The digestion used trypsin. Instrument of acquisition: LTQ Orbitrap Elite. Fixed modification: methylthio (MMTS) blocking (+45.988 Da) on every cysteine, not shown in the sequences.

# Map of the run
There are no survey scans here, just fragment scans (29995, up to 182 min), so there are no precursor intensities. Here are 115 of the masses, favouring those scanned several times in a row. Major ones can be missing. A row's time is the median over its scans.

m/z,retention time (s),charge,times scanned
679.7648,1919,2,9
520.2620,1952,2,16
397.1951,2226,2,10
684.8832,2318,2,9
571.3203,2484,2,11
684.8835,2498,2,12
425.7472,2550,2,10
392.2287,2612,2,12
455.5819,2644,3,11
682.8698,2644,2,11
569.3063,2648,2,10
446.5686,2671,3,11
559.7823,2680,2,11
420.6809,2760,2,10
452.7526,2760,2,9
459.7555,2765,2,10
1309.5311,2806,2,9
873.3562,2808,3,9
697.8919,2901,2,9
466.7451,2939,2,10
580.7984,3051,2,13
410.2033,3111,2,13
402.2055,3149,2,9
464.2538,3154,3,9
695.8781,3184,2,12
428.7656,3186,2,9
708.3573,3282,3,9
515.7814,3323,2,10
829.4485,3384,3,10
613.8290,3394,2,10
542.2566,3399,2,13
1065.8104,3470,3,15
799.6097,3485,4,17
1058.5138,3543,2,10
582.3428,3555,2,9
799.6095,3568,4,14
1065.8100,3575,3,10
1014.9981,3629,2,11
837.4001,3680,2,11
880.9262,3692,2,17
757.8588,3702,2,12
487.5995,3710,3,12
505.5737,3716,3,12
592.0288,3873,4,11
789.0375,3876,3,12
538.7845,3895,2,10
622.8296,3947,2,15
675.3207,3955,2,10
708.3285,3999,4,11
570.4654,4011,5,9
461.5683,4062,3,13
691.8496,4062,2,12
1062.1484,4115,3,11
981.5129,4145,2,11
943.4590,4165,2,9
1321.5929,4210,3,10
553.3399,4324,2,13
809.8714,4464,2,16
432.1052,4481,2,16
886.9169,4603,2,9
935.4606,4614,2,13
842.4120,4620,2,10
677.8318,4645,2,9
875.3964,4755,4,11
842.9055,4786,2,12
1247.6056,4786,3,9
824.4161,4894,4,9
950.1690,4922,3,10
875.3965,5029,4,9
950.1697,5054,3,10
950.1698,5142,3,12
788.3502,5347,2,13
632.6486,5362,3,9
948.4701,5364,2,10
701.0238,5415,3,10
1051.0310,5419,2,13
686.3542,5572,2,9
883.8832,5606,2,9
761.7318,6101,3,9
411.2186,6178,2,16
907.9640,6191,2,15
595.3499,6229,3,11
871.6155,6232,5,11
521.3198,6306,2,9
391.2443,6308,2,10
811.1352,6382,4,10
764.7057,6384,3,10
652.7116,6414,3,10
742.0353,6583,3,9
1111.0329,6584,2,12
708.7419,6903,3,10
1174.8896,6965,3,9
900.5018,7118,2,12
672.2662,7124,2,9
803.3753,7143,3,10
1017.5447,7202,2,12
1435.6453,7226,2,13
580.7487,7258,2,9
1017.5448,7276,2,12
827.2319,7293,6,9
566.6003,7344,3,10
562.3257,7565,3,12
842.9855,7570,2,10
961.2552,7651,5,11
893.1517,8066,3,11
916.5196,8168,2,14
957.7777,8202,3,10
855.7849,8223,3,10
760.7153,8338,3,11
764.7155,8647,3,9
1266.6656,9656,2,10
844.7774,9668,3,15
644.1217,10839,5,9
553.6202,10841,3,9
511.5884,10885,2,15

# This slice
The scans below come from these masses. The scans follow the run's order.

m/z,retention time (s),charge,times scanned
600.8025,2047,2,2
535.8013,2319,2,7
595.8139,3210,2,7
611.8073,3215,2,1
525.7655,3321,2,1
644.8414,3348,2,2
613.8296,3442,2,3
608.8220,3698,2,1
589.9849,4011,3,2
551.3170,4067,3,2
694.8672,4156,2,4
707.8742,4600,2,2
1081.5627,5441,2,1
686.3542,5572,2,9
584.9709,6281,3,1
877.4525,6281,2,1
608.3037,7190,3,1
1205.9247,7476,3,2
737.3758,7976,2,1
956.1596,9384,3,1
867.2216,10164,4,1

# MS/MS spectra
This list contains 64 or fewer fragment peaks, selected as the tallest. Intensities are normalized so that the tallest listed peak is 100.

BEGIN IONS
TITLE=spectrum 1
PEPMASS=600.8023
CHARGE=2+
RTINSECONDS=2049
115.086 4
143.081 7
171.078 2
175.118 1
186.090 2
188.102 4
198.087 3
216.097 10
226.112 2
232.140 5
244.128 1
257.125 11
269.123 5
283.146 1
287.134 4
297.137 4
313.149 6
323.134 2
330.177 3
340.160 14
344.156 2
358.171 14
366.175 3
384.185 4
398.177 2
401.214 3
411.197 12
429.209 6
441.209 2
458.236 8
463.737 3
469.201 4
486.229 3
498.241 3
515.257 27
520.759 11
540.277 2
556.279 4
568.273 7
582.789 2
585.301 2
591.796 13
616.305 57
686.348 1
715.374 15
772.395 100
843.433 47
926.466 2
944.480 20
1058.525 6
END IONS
Match: AANTAGVTGPEGR
Chance of being right: 99%
Competing matches: none
Fragment matches: a2 = 115.086 | b2 = 143.081 | y1 = 175.118 | NT-CO internal = 188.102 | NT-H2O internal = 198.087 | NT internal = 216.097 | y2 = 232.140 | b3 = 257.125 | ANT-H2O internal = 269.123 | ANT internal = 287.134 | a4 = 330.177 | b4-H2O = 340.160 | y3-NH3 = 344.156 | b4 = 358.171 | a5 = 401.214 | b5-H2O = 411.197 | b5 = 429.209 | y4-NH3 = 441.209 | y4 = 458.236 | y10-H2O²⁺ = 463.737 | b6-NH3 = 469.201 | b6 = 486.229 | y5 = 515.257 | y11-H2O²⁺ = 520.759 | y12-H2O²⁺ = 556.279 | b7-NH3 = 568.273 | b7 = 585.301 | p-H2O²⁺ = 591.796 | y6 = 616.305 | b8 = 686.348 | y7 = 715.374 | y8 = 772.395 | y9 = 843.433 | y10-H2O = 926.466 | y10 = 944.480 | y11 = 1058.525

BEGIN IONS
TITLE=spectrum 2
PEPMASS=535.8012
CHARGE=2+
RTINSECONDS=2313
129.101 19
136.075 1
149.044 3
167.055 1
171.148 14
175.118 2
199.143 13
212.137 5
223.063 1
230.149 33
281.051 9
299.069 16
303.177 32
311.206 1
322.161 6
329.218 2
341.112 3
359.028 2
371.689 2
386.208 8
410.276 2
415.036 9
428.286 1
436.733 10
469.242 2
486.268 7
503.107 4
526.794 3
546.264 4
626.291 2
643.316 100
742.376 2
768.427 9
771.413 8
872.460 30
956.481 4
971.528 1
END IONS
Match: VVTKPGADQR
Chance of being right: 99%
Competing matches: none
Fragment matches: a2 = 171.148 | y1 = 175.118 | b2 = 199.143 | TK-H2O internal = 212.137 | TK internal = 230.149 | y2 = 303.177 | VTK-H2O internal = 311.206 | y6²⁺ = 322.161 | VTK internal = 329.218 | y7²⁺ = 386.208 | b4-H2O = 410.276 | b4 = 428.286 | y8²⁺ = 436.733 | y9²⁺ = 486.268 | p-H2O²⁺ = 526.794 | y5 = 546.264 | y6-NH3 = 626.291 | y6 = 643.316 | b8 = 768.427 | y7 = 771.413 | y8 = 872.460 | y9 = 971.528

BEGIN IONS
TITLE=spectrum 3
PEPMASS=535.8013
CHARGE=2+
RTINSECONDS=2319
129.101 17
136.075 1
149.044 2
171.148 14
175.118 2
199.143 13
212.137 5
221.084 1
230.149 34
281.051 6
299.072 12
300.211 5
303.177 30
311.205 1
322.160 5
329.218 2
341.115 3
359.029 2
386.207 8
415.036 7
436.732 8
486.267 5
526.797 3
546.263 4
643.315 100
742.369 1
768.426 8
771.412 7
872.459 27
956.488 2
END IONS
The same precursor as scan 2 and at about the same time. Recurring here: that scan's y5, y6, y6²⁺, y7, y7²⁺, y8, y8²⁺ and y9²⁺.
Match: VVTKPGADQR
Chance of being right: 99%
Competing matches: none
Fragment matches: a2 = 171.148 | y1 = 175.118 | b2 = 199.143 | TK internal = 230.149 | y2 = 303.177 | VTK-H2O internal = 311.205 | y6²⁺ = 322.160 | VTK internal = 329.218 | y7²⁺ = 386.207 | y8²⁺ = 436.732 | y9²⁺ = 486.267 | p-H2O²⁺ = 526.797 | y5 = 546.263 | y6 = 643.315 | b8 = 768.426 | y7 = 771.412 | y8 = 872.459

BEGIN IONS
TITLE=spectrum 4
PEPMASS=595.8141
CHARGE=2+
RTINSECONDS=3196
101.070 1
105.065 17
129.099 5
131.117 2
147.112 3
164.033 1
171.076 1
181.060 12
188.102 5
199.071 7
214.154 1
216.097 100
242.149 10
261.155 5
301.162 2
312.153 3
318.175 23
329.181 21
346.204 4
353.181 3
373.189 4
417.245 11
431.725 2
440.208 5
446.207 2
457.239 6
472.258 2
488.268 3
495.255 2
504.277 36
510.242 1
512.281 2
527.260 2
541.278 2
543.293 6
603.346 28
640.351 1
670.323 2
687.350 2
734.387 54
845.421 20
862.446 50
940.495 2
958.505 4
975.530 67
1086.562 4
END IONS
Match: SQLQMVSVGNK
Chance of being right: 99%
Competing matches: none
Fragment matches: Imm-Q = 101.070 | y1 = 147.112 | a2 = 188.102 | b2-NH3 = 199.071 | QL-CO internal = 214.154 | b2 = 216.097 | QL internal = 242.149 | y2 = 261.155 | b3-NH3 = 312.153 | y3 = 318.175 | b3 = 329.181 | LQM internal = 373.189 | y4 = 417.245 | y8²⁺ = 431.725 | b4-NH3 = 440.208 | QMVS internal = 446.207 | b4 = 457.239 | LQMV internal = 472.258 | y9²⁺ = 488.268 | y5 = 504.277 | y10-H2O²⁺ = 543.293 | y6 = 603.346 | b6-NH3 = 670.323 | b6 = 687.350 | y7 = 734.387 | y8-NH3 = 845.421 | y8 = 862.446 | y9-NH3 = 958.505 | y9 = 975.530 | y10-NH3 = 1086.562

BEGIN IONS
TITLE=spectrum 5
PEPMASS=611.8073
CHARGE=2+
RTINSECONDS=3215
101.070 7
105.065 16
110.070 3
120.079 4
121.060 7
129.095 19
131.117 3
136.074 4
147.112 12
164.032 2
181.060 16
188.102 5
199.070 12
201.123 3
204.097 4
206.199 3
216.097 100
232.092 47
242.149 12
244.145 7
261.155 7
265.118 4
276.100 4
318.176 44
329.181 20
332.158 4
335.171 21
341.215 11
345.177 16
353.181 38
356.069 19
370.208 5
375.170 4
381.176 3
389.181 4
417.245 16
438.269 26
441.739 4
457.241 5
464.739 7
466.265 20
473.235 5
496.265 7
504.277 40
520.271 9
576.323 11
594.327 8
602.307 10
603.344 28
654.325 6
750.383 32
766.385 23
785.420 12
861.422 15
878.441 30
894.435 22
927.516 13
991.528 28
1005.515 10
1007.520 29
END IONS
Against scan 4, the neutral mass is about 31.99 Da heavier. The peaks in common include that scan's b3, b4, y1, y2, y3, y4, y5 and y6. Shifted by that mass: scan 4's y7 to 766.385, y8 to 894.435, y9 to 1007.520.
Match: SQLQM[+31.9898]VSVGNK
Chance of being right: 90%
Competing matches: none
Fragment matches: Imm-Q = 101.070 | y1 = 147.112 | a2 = 188.102 | b2-NH3 = 199.070 | b2 = 216.097 | QL internal = 242.149 | y2 = 261.155 | y3 = 318.176 | b3 = 329.181 | QLQ internal = 370.208 | y4 = 417.245 | b4 = 457.241 | y5 = 504.277 | y6 = 603.344 | y7 = 766.385 | y8 = 894.435 | y9 = 1007.520

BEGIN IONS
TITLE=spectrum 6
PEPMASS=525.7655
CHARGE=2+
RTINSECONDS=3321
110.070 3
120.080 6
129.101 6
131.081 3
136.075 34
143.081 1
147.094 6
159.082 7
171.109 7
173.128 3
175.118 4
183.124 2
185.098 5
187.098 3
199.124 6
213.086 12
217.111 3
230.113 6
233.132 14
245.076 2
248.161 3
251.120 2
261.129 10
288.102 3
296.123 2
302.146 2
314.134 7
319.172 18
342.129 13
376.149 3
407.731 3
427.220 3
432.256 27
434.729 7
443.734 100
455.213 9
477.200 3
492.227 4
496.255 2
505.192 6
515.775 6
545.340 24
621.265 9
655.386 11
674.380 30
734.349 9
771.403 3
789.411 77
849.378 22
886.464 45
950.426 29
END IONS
Match: YPDELISGR isolated at M+1
Chance of being right: 90%
Competing matches: none
Fragment matches: Imm-Y = 136.075 | y1 = 175.118 | PD internal = 213.086 | DE internal = 245.076 | y3-NH3 = 302.146 | y3 = 319.172 | PDE internal = 342.129 | b3 = 376.149 | y4 = 432.256 | y8-H2O²⁺ = 434.729 | y8²⁺ = 443.734 | PDEL internal = 455.213 | a4 = 477.200 | b4 = 505.192 | y5 = 545.340 | y6 = 674.380 | y7-H2O = 771.403 | y7 = 789.411 | y8 = 886.464

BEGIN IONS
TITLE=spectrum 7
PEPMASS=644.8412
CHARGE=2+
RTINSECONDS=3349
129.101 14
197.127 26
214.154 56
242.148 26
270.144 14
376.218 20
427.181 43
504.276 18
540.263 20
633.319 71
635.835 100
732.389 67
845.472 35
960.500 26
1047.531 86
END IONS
Match: QLSDLVEQTQK
Chance of being right: 99%
Competing matches: none
Fragment matches: y1-H2O = 129.101 | a2 = 214.154 | b2 = 242.148 | y3 = 376.218 | b4-NH3 = 427.181 | y4 = 504.276 | b5-NH3 = 540.263 | y5 = 633.319 | p-H2O²⁺ = 635.835 | y6 = 732.389 | y7 = 845.472 | y8 = 960.500 | y9 = 1047.531

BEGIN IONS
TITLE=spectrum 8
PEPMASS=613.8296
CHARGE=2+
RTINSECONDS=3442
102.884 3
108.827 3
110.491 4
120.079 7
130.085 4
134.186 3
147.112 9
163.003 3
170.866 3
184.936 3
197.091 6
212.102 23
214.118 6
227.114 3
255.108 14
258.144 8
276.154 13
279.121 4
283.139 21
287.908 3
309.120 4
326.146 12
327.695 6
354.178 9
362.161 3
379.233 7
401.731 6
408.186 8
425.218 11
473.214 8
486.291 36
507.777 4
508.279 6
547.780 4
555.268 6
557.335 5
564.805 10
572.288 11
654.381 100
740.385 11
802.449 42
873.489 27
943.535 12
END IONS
Match: no confident match

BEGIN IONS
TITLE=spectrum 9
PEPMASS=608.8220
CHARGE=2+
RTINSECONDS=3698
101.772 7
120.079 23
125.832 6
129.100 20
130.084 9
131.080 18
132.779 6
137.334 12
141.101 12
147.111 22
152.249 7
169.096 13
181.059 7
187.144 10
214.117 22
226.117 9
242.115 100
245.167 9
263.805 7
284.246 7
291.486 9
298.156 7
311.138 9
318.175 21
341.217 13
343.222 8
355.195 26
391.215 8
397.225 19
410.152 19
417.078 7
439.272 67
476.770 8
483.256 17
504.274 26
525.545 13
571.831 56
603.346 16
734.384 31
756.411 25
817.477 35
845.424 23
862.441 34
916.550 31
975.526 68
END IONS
Against scan 4, this peptide measures about 26.02 Da heavier. The peaks in common include scan 4's y1, y3, y5, y6, y7, y8 and y9. Moved by the same mass: that scan's b2 to 242.115, b3 to 355.195, b4 to 483.256.
Match: [+26.0157]-SQLQMVSVGNK
Chance of being right: 85%
Competing matches: another sequence or form (15%)
Fragment matches: y1-H2O = 129.100 | y1-NH3 = 130.084 | y1 = 147.111 | a2 = 214.117 | b2 = 242.115 | y3 = 318.175 | b3 = 355.195 | b4 = 483.256 | y5 = 504.274 | y6 = 603.346 | y7 = 734.384 | y8-NH3 = 845.424 | y8 = 862.441 | y9 = 975.526

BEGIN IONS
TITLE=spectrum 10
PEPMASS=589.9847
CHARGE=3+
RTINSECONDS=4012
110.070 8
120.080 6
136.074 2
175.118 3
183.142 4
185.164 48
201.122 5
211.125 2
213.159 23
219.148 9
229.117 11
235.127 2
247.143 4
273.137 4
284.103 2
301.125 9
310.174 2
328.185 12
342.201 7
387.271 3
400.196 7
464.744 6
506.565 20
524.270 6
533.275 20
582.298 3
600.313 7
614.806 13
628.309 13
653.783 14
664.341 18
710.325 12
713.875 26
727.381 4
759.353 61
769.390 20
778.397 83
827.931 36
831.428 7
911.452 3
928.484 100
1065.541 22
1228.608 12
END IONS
Match: IVEVVYHPSNNELVR
Chance of being right: 99%
Competing matches: none
Fragment matches: Imm-H = 110.070 | Imm-Y = 136.074 | y1 = 175.118 | a2 = 185.164 | VE-CO internal = 201.122 | b2 = 213.159 | VE internal = 229.117 | VEV-H2O internal = 310.174 | VEV internal = 328.185 | b3 = 342.201 | y3 = 387.271 | VYH internal = 400.196 | y8²⁺ = 464.744 | y9-H2O²⁺ = 524.270 | y9²⁺ = 533.275 | y10²⁺ = 614.806 | y11²⁺ = 664.341 | y12²⁺ = 713.875 | y13-H2O²⁺ = 769.390 | y13²⁺ = 778.397 | y14²⁺ = 827.931 | y7 = 831.428 | y8-NH3 = 911.452 | y8 = 928.484 | y9 = 1065.541 | y10 = 1228.608

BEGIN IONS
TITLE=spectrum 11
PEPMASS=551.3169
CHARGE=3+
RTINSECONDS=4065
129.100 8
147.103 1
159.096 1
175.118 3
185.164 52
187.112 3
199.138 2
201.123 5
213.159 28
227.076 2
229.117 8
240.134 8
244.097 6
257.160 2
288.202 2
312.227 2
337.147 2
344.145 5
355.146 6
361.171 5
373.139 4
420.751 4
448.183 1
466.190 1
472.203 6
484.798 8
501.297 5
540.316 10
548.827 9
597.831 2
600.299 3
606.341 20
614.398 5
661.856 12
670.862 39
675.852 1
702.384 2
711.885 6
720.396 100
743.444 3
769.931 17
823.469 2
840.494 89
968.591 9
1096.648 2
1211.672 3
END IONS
Match: LVVEDQKPELNVIR
Chance of being right: 99%
Competing matches: none
Fragment matches: y1 = 175.118 | a2 = 185.164 | VE-CO internal = 201.123 | b2 = 213.159 | VE internal = 229.117 | QK internal = 257.160 | y2 = 288.202 | b3 = 312.227 | VED internal = 344.145 | EDQ internal = 373.139 | y7²⁺ = 420.751 | VEDQ internal = 472.203 | y8²⁺ = 484.798 | y9-NH3²⁺ = 540.316 | y9²⁺ = 548.827 | y10-NH3²⁺ = 597.831 | y10²⁺ = 606.341 | y5 = 614.398 | y11-H2O²⁺ = 661.856 | y11²⁺ = 670.862 | y12-NH3²⁺ = 711.885 | y12²⁺ = 720.396 | y6 = 743.444 | y13²⁺ = 769.931 | y7-NH3 = 823.469 | y7 = 840.494 | y8 = 968.591 | y9 = 1096.648 | y10 = 1211.672

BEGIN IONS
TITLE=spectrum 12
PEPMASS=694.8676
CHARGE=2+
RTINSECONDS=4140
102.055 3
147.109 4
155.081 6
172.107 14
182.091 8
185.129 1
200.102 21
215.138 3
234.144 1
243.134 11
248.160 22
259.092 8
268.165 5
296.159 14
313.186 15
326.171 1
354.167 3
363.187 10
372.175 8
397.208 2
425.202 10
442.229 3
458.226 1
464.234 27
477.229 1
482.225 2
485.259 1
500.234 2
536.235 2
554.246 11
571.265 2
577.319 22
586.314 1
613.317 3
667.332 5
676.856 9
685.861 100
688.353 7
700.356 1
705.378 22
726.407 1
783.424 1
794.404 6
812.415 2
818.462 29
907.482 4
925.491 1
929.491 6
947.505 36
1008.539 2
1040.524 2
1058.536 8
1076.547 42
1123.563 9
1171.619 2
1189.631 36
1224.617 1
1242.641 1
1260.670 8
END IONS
Match: QALEELQITDTK
Chance of being right: 99%
Competing matches: none
Fragment matches: Imm-E = 102.055 | a2 = 172.107 | b2-H2O = 182.091 | AL internal = 185.129 | b2 = 200.102 | IT internal = 215.138 | LE internal = 243.134 | y2 = 248.160 | EE internal = 259.092 | b3-NH3 = 296.159 | b3 = 313.186 | LEE-H2O internal = 354.167 | y3 = 363.187 | LEE internal = 372.175 | b4-NH3 = 425.202 | b4 = 442.229 | QITD internal = 458.226 | y4 = 464.234 | LEEL internal = 485.259 | EELQ internal = 500.234 | b5-NH3 = 554.246 | y5 = 577.319 | y10-H2O²⁺ = 586.314 | b6-NH3 = 667.332 | p-H2O²⁺ = 685.861 | y6-NH3 = 688.353 | y6 = 705.378 | b7-H2O = 794.404 | b7 = 812.415 | y7 = 818.462 | b8-H2O = 907.482 | b8 = 925.491 | y8-H2O = 929.491 | y8 = 947.505 | b9-H2O = 1008.539 | y9-H2O = 1058.536 | y9 = 1076.547 | b10-H2O = 1123.563 | y10-H2O = 1171.619 | y10 = 1189.631 | b11-H2O = 1224.617 | y11 = 1260.670

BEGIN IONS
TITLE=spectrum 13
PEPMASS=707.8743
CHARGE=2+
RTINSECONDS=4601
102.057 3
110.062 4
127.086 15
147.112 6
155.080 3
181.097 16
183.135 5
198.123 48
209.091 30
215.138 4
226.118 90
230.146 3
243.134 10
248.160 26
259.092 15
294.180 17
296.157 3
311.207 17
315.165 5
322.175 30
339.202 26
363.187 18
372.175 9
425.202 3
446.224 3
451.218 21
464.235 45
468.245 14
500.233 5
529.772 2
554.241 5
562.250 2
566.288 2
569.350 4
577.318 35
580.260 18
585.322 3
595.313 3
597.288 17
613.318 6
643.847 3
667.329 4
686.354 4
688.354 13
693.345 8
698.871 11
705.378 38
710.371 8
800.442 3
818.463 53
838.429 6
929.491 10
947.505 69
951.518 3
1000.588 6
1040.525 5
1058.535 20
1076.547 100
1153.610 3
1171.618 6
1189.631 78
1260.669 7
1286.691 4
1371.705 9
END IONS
Compared with scan 12, the neutral mass is about 26.01 Da heavier. The peaks in common include that scan's y4, y5, y6, y7, y8, y9, y10 and y11. Shifted by that mass: that scan's b2 to 226.118, b3 to 339.202, b4 to 468.245, b7 to 838.429, b8 to 951.518.
Match: [+26.0157]-QALEELQITDTK
Chance of being right: 85%
Competing matches: another sequence or form (15%)
Fragment matches: a1 = 127.086 | y1 = 147.112 | b1 = 155.080 | a2 = 198.123 | b2-NH3 = 209.091 | IT internal = 215.138 | b2 = 226.118 | LE internal = 243.134 | y2 = 248.160 | EE internal = 259.092 | a3 = 311.207 | b3-NH3 = 322.175 | b3 = 339.202 | y3 = 363.187 | LEE internal = 372.175 | y4-H2O = 446.224 | b4-NH3 = 451.218 | y4 = 464.235 | b4 = 468.245 | EELQ internal = 500.233 | y9-H2O²⁺ = 529.772 | y5 = 577.318 | b5-NH3 = 580.260 | y10²⁺ = 595.313 | b5 = 597.288 | y6-NH3 = 688.354 | b6-NH3 = 693.345 | p-H2O²⁺ = 698.871 | y6 = 705.378 | b6 = 710.371 | y7 = 818.463 | b7 = 838.429 | y8-H2O = 929.491 | y8 = 947.505 | b8 = 951.518 | y9-H2O = 1058.535 | y9 = 1076.547 | y10-H2O = 1171.618 | y10 = 1189.631 | y11 = 1260.669

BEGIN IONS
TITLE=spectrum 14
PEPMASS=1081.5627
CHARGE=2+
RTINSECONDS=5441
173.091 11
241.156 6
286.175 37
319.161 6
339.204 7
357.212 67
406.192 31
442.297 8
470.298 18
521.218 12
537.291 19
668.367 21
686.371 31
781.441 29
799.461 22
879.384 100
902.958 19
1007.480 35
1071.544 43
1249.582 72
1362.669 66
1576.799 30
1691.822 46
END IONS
Match: TAIAIDTIINQKPNFDSGDK isolated at M+1
Chance of being right: 99%
Competing matches: none
Fragment matches: b2 = 173.091 | b3 = 286.175 | y3 = 319.161 | b4-H2O = 339.204 | b4 = 357.212 | y4 = 406.192 | b5 = 470.298 | y5 = 521.218 | b7-H2O = 668.367 | b7 = 686.371 | b8-H2O = 781.441 | b8 = 799.461 | y8 = 879.384 | y16²⁺ = 902.958 | y9 = 1007.480 | y11 = 1249.582 | y12 = 1362.669 | y14 = 1576.799 | y15 = 1691.822

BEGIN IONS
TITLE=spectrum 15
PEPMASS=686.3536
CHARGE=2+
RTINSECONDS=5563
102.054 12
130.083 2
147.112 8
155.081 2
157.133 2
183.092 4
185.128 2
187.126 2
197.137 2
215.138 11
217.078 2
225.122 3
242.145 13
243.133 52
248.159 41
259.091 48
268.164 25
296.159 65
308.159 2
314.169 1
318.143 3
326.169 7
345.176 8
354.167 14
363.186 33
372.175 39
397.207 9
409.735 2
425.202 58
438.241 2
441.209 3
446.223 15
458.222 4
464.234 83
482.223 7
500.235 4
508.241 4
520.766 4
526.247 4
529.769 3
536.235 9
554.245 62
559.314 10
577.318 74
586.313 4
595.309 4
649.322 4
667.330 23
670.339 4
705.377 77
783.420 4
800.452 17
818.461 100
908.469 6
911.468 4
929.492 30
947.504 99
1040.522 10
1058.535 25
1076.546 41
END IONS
Against scan 12, this peptide measures about 17.03 Da lighter. The peaks in common include scan 12's y2, y3, y4, y5, y6, y7, y8 and y9. Moved by the same mass: that scan's b3 to 296.159, b4 to 425.202, b8 to 908.469.
Match: [-17.0265]-QALEELQITDTK
Chance of being right: 99%
Competing matches: none
Fragment matches: Imm-E = 102.054 | y1 = 147.112 | a2 = 155.081 | AL-CO internal = 157.133 | AL internal = 185.128 | IT internal = 215.138 | LE-H2O internal = 225.122 | LE internal = 243.133 | y2 = 248.159 | EE internal = 259.091 | a3 = 268.164 | b3 = 296.159 | ALE internal = 314.169 | y3-H2O = 345.176 | LEE-H2O internal = 354.167 | y3 = 363.186 | LEE internal = 372.175 | a4 = 397.207 | y7²⁺ = 409.735 | b4 = 425.202 | y4-H2O = 446.223 | QITD internal = 458.222 | y4 = 464.234 | EELQ internal = 500.235 | a5 = 526.247 | y9-H2O²⁺ = 529.769 | b5-H2O = 536.235 | b5 = 554.245 | y5 = 577.318 | y10-H2O²⁺ = 586.313 | b6-H2O = 649.322 | b6 = 667.330 | y6 = 705.377 | y7-H2O = 800.452 | y7 = 818.461 | b8 = 908.469 | y8-H2O = 929.492 | y8 = 947.504 | y9-H2O = 1058.535 | y9 = 1076.546

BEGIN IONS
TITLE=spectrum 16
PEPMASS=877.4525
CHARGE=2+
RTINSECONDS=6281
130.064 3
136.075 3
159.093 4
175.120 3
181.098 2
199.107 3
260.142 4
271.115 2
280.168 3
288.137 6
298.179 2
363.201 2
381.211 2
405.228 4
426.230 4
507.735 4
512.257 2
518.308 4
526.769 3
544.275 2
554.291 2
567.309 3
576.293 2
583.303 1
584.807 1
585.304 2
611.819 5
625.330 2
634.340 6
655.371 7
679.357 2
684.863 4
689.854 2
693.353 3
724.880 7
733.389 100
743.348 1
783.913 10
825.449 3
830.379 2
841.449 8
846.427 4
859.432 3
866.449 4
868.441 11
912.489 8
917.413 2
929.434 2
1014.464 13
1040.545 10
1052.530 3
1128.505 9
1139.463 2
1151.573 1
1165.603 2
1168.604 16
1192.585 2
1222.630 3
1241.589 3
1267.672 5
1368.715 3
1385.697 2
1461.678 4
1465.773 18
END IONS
Match: WTPTVQQAWHLMVR isolated at M+1
Chance of being right: 99%
Competing matches: none
Fragment matches: Imm-W = 159.093 | y1 = 175.120 | TP-H2O internal = 181.098 | TP internal = 199.107 | a2 = 260.142 | b2 = 288.137 | y3 = 405.228 | y4 = 518.308 | PTVQQ internal = 554.291 | y9-NH3²⁺ = 576.293 | y9²⁺ = 584.807 | b5 = 585.304 | PTVQQA internal = 625.330 | y10²⁺ = 634.340 | y5 = 655.371 | y11²⁺ = 684.863 | y12-NH3²⁺ = 724.880 | y12²⁺ = 733.389 | y13²⁺ = 783.913 | y6 = 841.449 | p-NH3²⁺ = 868.441 | y7 = 912.489 | y8 = 1040.545 | y9-NH3 = 1151.573 | y9 = 1168.604 | y10 = 1267.672 | y11 = 1368.715 | y12 = 1465.773

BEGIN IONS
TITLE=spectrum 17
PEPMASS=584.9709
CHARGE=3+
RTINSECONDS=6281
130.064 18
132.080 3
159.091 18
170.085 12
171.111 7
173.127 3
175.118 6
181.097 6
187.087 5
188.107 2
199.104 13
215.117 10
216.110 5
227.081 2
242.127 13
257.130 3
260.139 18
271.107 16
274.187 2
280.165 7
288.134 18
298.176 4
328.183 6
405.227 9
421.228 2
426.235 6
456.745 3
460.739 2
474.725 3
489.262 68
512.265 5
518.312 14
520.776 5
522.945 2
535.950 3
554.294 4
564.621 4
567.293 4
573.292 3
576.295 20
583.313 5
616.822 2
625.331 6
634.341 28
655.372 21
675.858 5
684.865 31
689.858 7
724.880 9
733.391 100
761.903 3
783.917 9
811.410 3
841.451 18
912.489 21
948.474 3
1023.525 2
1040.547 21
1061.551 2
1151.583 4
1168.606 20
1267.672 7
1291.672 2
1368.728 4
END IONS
Match: WTPTVQQAWHLMVR
Chance of being right: 99%
Competing matches: none
Fragment matches: Imm-W = 159.091 | y1 = 175.118 | a2 = 260.139 | y2 = 274.187 | PTV-H2O internal = 280.165 | b2 = 288.134 | PTV internal = 298.176 | y3 = 405.227 | y6²⁺ = 421.228 | PTVQ internal = 426.235 | y7²⁺ = 456.745 | y12³⁺ = 489.262 | y8-NH3²⁺ = 512.265 | y4 = 518.312 | y8²⁺ = 520.776 | y13³⁺ = 522.945 | PTVQQ internal = 554.294 | b5-H2O = 567.293 | y9-NH3²⁺ = 576.295 | PTVQQA internal = 625.331 | y10²⁺ = 634.341 | y5 = 655.372 | y11-H2O²⁺ = 675.858 | y11²⁺ = 684.865 | y12-NH3²⁺ = 724.880 | y12²⁺ = 733.391 | y13²⁺ = 783.917 | y6 = 841.451 | y7 = 912.489 | y8-NH3 = 1023.525 | y8 = 1040.547 | y9-NH3 = 1151.583 | y9 = 1168.606 | y10 = 1267.672 | y11 = 1368.728

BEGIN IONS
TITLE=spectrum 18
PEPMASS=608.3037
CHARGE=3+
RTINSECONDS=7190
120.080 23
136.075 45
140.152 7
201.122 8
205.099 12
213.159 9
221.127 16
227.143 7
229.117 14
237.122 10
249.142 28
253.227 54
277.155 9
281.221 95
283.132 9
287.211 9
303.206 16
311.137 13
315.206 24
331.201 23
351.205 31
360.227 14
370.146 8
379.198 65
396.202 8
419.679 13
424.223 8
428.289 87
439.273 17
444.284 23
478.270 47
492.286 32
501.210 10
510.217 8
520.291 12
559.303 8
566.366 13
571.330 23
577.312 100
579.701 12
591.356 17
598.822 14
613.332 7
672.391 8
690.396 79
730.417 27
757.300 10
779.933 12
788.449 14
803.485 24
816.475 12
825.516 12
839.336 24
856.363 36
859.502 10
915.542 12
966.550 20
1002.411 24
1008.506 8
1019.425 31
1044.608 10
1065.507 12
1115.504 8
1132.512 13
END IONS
Match: QSADHSMVYILGTMLR isolated at M+1
Chance of being right: 90%
Competing matches: none
Fragment matches: Imm-Y = 136.075 | b7-H2O²⁺ = 370.146 | b8-H2O²⁺ = 419.679 | b9-H2O²⁺ = 501.210 | b9²⁺ = 510.217 | y4 = 520.291 | y5-H2O = 559.303 | y5 = 577.312 | y10²⁺ = 598.822 | y6-H2O = 672.391 | y6 = 690.396 | b7 = 757.300 | y7 = 803.485 | b8-NH3 = 839.336 | b8 = 856.363 | y8 = 966.550 | b9-NH3 = 1002.411 | b9 = 1019.425 | b10-NH3 = 1115.504 | b10 = 1132.512

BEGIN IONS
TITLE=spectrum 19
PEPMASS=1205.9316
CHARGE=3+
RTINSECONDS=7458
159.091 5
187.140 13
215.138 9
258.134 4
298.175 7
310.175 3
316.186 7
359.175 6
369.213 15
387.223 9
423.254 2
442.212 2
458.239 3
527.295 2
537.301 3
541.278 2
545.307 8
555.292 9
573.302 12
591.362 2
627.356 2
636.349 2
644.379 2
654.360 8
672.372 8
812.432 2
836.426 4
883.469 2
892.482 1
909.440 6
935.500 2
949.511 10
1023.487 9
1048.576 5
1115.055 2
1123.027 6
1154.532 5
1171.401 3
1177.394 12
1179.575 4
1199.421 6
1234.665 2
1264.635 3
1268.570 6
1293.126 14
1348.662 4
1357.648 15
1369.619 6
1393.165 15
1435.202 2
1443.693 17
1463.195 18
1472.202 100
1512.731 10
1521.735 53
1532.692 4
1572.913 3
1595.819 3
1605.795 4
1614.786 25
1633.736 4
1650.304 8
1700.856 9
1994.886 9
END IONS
Match: TLTAWVGTAEGGIIHLPTYTYTNMNGGGNSNLYK isolated at M+1
Chance of being right: 90%
Competing matches: none
Fragment matches: Imm-W = 159.091 | b2 = 215.138 | b3-H2O = 298.175 | y2 = 310.175 | b3 = 316.186 | TAW internal = 359.175 | b4-H2O = 369.213 | b4 = 387.223 | y3 = 423.254 | TAWV internal = 458.239 | y4 = 537.301 | a5 = 545.307 | b5-H2O = 555.292 | b5 = 573.302 | a6 = 644.379 | b6-H2O = 654.360 | b6 = 672.372 | b8-H2O = 812.432 | b9-H2O = 883.469 | y9 = 909.440 | y10 = 1023.487 | y20²⁺ = 1123.027 | y11 = 1154.532 | y21²⁺ = 1179.575 | y23²⁺ = 1264.635 | y12 = 1268.570 | y24²⁺ = 1293.126 | y25-H2O²⁺ = 1348.662 | y25²⁺ = 1357.648 | y13 = 1369.619 | y26²⁺ = 1393.165 | y27-NH3²⁺ = 1435.202 | y27²⁺ = 1443.693 | y28-H2O²⁺ = 1463.195 | y28²⁺ = 1472.202 | y29-H2O²⁺ = 1512.731 | y29²⁺ = 1521.735 | y14 = 1532.692 | y30-H2O²⁺ = 1605.795 | y30²⁺ = 1614.786 | y15 = 1633.736 | y31²⁺ = 1650.304 | y18 = 1994.886

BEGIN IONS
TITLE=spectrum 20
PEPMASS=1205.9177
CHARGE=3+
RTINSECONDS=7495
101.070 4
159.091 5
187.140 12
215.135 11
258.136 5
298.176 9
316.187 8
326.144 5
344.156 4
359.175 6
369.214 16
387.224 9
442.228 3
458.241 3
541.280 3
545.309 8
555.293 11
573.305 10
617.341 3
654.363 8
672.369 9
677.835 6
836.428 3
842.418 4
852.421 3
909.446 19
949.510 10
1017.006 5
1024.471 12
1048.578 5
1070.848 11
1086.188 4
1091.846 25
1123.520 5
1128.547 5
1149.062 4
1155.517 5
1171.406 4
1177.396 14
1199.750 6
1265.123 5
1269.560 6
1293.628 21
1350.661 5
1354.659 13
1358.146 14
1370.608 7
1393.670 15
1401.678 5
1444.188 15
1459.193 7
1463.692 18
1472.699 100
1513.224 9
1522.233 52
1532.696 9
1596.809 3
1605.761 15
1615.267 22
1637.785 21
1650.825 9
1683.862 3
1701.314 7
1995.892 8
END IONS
Match: TLTAWVGTAEGGIIHLPTYTYTNMN[+0.9840]GGGNSNLYK
Chance of being right: 99%
Competing matches: none
Fragment matches: Imm-W = 159.091 | b2 = 215.135 | b3-H2O = 298.176 | b3 = 316.187 | TAW internal = 359.175 | b4-H2O = 369.214 | b4 = 387.224 | TAWV internal = 458.241 | a5 = 545.309 | b5-H2O = 555.293 | b5 = 573.305 | b6-H2O = 654.363 | b6 = 672.369 | y8 = 852.421 | y9 = 909.446 | y10 = 1024.471 | y20²⁺ = 1123.520 | y11 = 1155.517 | y23²⁺ = 1265.123 | y12 = 1269.560 | y24²⁺ = 1293.628 | y25²⁺ = 1358.146 | y13 = 1370.608 | y26²⁺ = 1393.670 | y27²⁺ = 1444.188 | y28-H2O²⁺ = 1463.692 | y28²⁺ = 1472.699 | y29-H2O²⁺ = 1513.224 | y29²⁺ = 1522.233 | y30²⁺ = 1615.267 | y32²⁺ = 1701.314 | y18 = 1995.892

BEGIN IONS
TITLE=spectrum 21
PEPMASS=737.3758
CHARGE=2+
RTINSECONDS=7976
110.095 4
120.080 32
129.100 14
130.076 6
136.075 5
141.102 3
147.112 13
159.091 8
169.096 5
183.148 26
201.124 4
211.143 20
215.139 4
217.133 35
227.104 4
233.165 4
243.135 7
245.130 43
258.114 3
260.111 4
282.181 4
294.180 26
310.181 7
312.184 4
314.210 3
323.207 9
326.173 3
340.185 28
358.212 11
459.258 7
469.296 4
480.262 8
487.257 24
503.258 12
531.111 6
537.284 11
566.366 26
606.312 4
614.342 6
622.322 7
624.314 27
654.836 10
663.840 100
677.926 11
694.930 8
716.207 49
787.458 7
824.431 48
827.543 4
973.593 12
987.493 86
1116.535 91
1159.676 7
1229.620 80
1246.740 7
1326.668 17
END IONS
Match: FPLEYSISGWFK
Chance of being right: 50%
Competing matches: FPLEYSLSGWFK (50%)
These differ only by I and L, which have the same mass.
Fragment matches under the best match: Imm-F = 120.080 | Imm-Y = 136.075 | y1 = 147.112 | Imm-W = 159.091 | PL-CO internal = 183.148 | SI internal = 201.124 | PL internal = 211.143 | LE-CO internal = 215.139 | a2 = 217.133 | LE internal = 243.135 | b2 = 245.130 | y2 = 294.180 | PLE internal = 340.185 | b3 = 358.212 | a4 = 459.258 | y3 = 480.262 | b4 = 487.257 | y4 = 537.284 | y5-H2O = 606.312 | y5 = 624.314 | y11-H2O²⁺ = 654.836 | y11²⁺ = 663.840 | y7 = 824.431 | y8 = 987.493 | y9 = 1116.535 | y10 = 1229.620 | y11 = 1326.668

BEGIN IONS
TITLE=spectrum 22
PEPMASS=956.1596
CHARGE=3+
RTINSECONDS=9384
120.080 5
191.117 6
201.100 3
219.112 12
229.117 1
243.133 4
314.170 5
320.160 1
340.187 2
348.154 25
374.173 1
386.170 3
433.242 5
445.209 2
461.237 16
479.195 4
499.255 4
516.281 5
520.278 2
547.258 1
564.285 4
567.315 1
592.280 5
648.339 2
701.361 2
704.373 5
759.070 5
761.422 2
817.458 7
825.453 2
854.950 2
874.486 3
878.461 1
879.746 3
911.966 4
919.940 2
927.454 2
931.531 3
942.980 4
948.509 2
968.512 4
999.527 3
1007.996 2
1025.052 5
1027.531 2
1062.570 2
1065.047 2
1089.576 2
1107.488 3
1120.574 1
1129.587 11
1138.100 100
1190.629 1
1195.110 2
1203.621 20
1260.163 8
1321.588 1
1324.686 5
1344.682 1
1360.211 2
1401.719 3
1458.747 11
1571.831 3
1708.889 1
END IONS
Match: FAELMPEILNHIGPNQMGLLQELMK
Chance of being right: 99%
Competing matches: none
Fragment matches: Imm-F = 120.080 | a2 = 191.117 | b2-H2O = 201.100 | b2 = 219.112 | EL internal = 243.133 | AEL internal = 314.170 | a3 = 320.160 | PEI internal = 340.187 | b3 = 348.154 | ELM internal = 374.173 | a4 = 433.242 | AELM internal = 445.209 | b4 = 461.237 | y4 = 520.278 | a5 = 564.285 | PEILN internal = 567.315 | b5 = 592.280 | y5 = 648.339 | y12²⁺ = 701.361 | PEILNH internal = 704.373 | y6 = 761.422 | y15²⁺ = 854.950 | y16²⁺ = 911.966 | y8 = 931.531 | y17²⁺ = 968.512 | y18²⁺ = 1025.052 | y9 = 1062.570 | y19²⁺ = 1089.576 | y20-NH3²⁺ = 1129.587 | y20²⁺ = 1138.100 | y10 = 1190.629 | y21-NH3²⁺ = 1195.110 | y21²⁺ = 1203.621 | y22²⁺ = 1260.163 | y23²⁺ = 1324.686 | y24²⁺ = 1360.211 | y12 = 1401.719 | y13 = 1458.747 | y14 = 1571.831 | y15 = 1708.889

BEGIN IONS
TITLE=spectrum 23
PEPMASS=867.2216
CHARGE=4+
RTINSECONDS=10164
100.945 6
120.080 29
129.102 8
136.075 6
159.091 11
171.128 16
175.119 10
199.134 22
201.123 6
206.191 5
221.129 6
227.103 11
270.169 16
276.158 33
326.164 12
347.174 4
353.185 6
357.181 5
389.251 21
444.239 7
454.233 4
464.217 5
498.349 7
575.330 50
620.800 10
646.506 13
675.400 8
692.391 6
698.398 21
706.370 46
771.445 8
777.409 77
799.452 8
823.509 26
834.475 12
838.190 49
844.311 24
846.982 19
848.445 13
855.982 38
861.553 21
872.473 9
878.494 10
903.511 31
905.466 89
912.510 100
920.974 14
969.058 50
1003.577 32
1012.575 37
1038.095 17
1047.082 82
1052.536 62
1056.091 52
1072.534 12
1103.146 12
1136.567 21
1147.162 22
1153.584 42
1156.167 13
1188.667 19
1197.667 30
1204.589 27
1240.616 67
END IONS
Match: VVAPPERKFSVWIGGSILSSLSTFQAMWITR isolated at M+2
Chance of being right: 99%
Competing matches: none
Fragment matches: Imm-F = 120.080 | Imm-W = 159.091 | y1 = 175.119 | SI internal = 201.123 | PE internal = 227.103 | FQA internal = 347.174 | y3 = 389.251 | y7-H2O²⁺ = 444.239 | STFQ internal = 464.217 | y4 = 575.330 | y5 = 706.370 | y6 = 777.409 | b16²⁺ = 855.982 | b17-H2O²⁺ = 903.511 | y7 = 905.466 | b17²⁺ = 912.510 | y16²⁺ = 920.974 | b18²⁺ = 969.058 | b19-H2O²⁺ = 1003.577 | b19²⁺ = 1012.575 | b20-H2O²⁺ = 1047.082 | y8 = 1052.536 | b20²⁺ = 1056.091 | y9-NH3 = 1136.567 | y9 = 1153.584 | b23-H2O²⁺ = 1197.667 | y10 = 1240.616

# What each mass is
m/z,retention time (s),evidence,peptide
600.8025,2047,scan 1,AANTAGVTGPEGR
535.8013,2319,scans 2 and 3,VVTKPGADQR
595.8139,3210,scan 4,SQLQMVSVGNK
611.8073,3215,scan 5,SQLQM[+31.9898]VSVGNK
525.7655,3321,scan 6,YPDELISGR isolated at M+1
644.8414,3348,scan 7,QLSDLVEQTQK
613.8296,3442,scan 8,unassigned
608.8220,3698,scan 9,[+26.0157]-SQLQMVSVGNK
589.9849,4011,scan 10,IVEVVYHPSNNELVR
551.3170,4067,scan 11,LVVEDQKPELNVIR
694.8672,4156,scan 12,QALEELQITDTK
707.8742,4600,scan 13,[+26.0157]-QALEELQITDTK
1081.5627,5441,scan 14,TAIAIDTIINQKPNFDSGDK isolated at M+1
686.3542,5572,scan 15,[-17.0265]-QALEELQITDTK
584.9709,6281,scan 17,WTPTVQQAWHLMVR
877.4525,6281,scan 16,WTPTVQQAWHLMVR isolated at M+1
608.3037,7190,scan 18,QSADHSMVYILGTMLR isolated at M+1
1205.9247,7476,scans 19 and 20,TLTAWVGTAEGGIIHLPTYTYTNMN[+0.9840]GGGNSNLYK
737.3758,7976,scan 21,FPLEYSISGWFK (I or L uncertain)
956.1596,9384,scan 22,FAELMPEILNHIGPNQMGLLQELMK
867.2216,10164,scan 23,VVAPPERKFSVWIGGSILSSLSTFQAMWITR isolated at M+2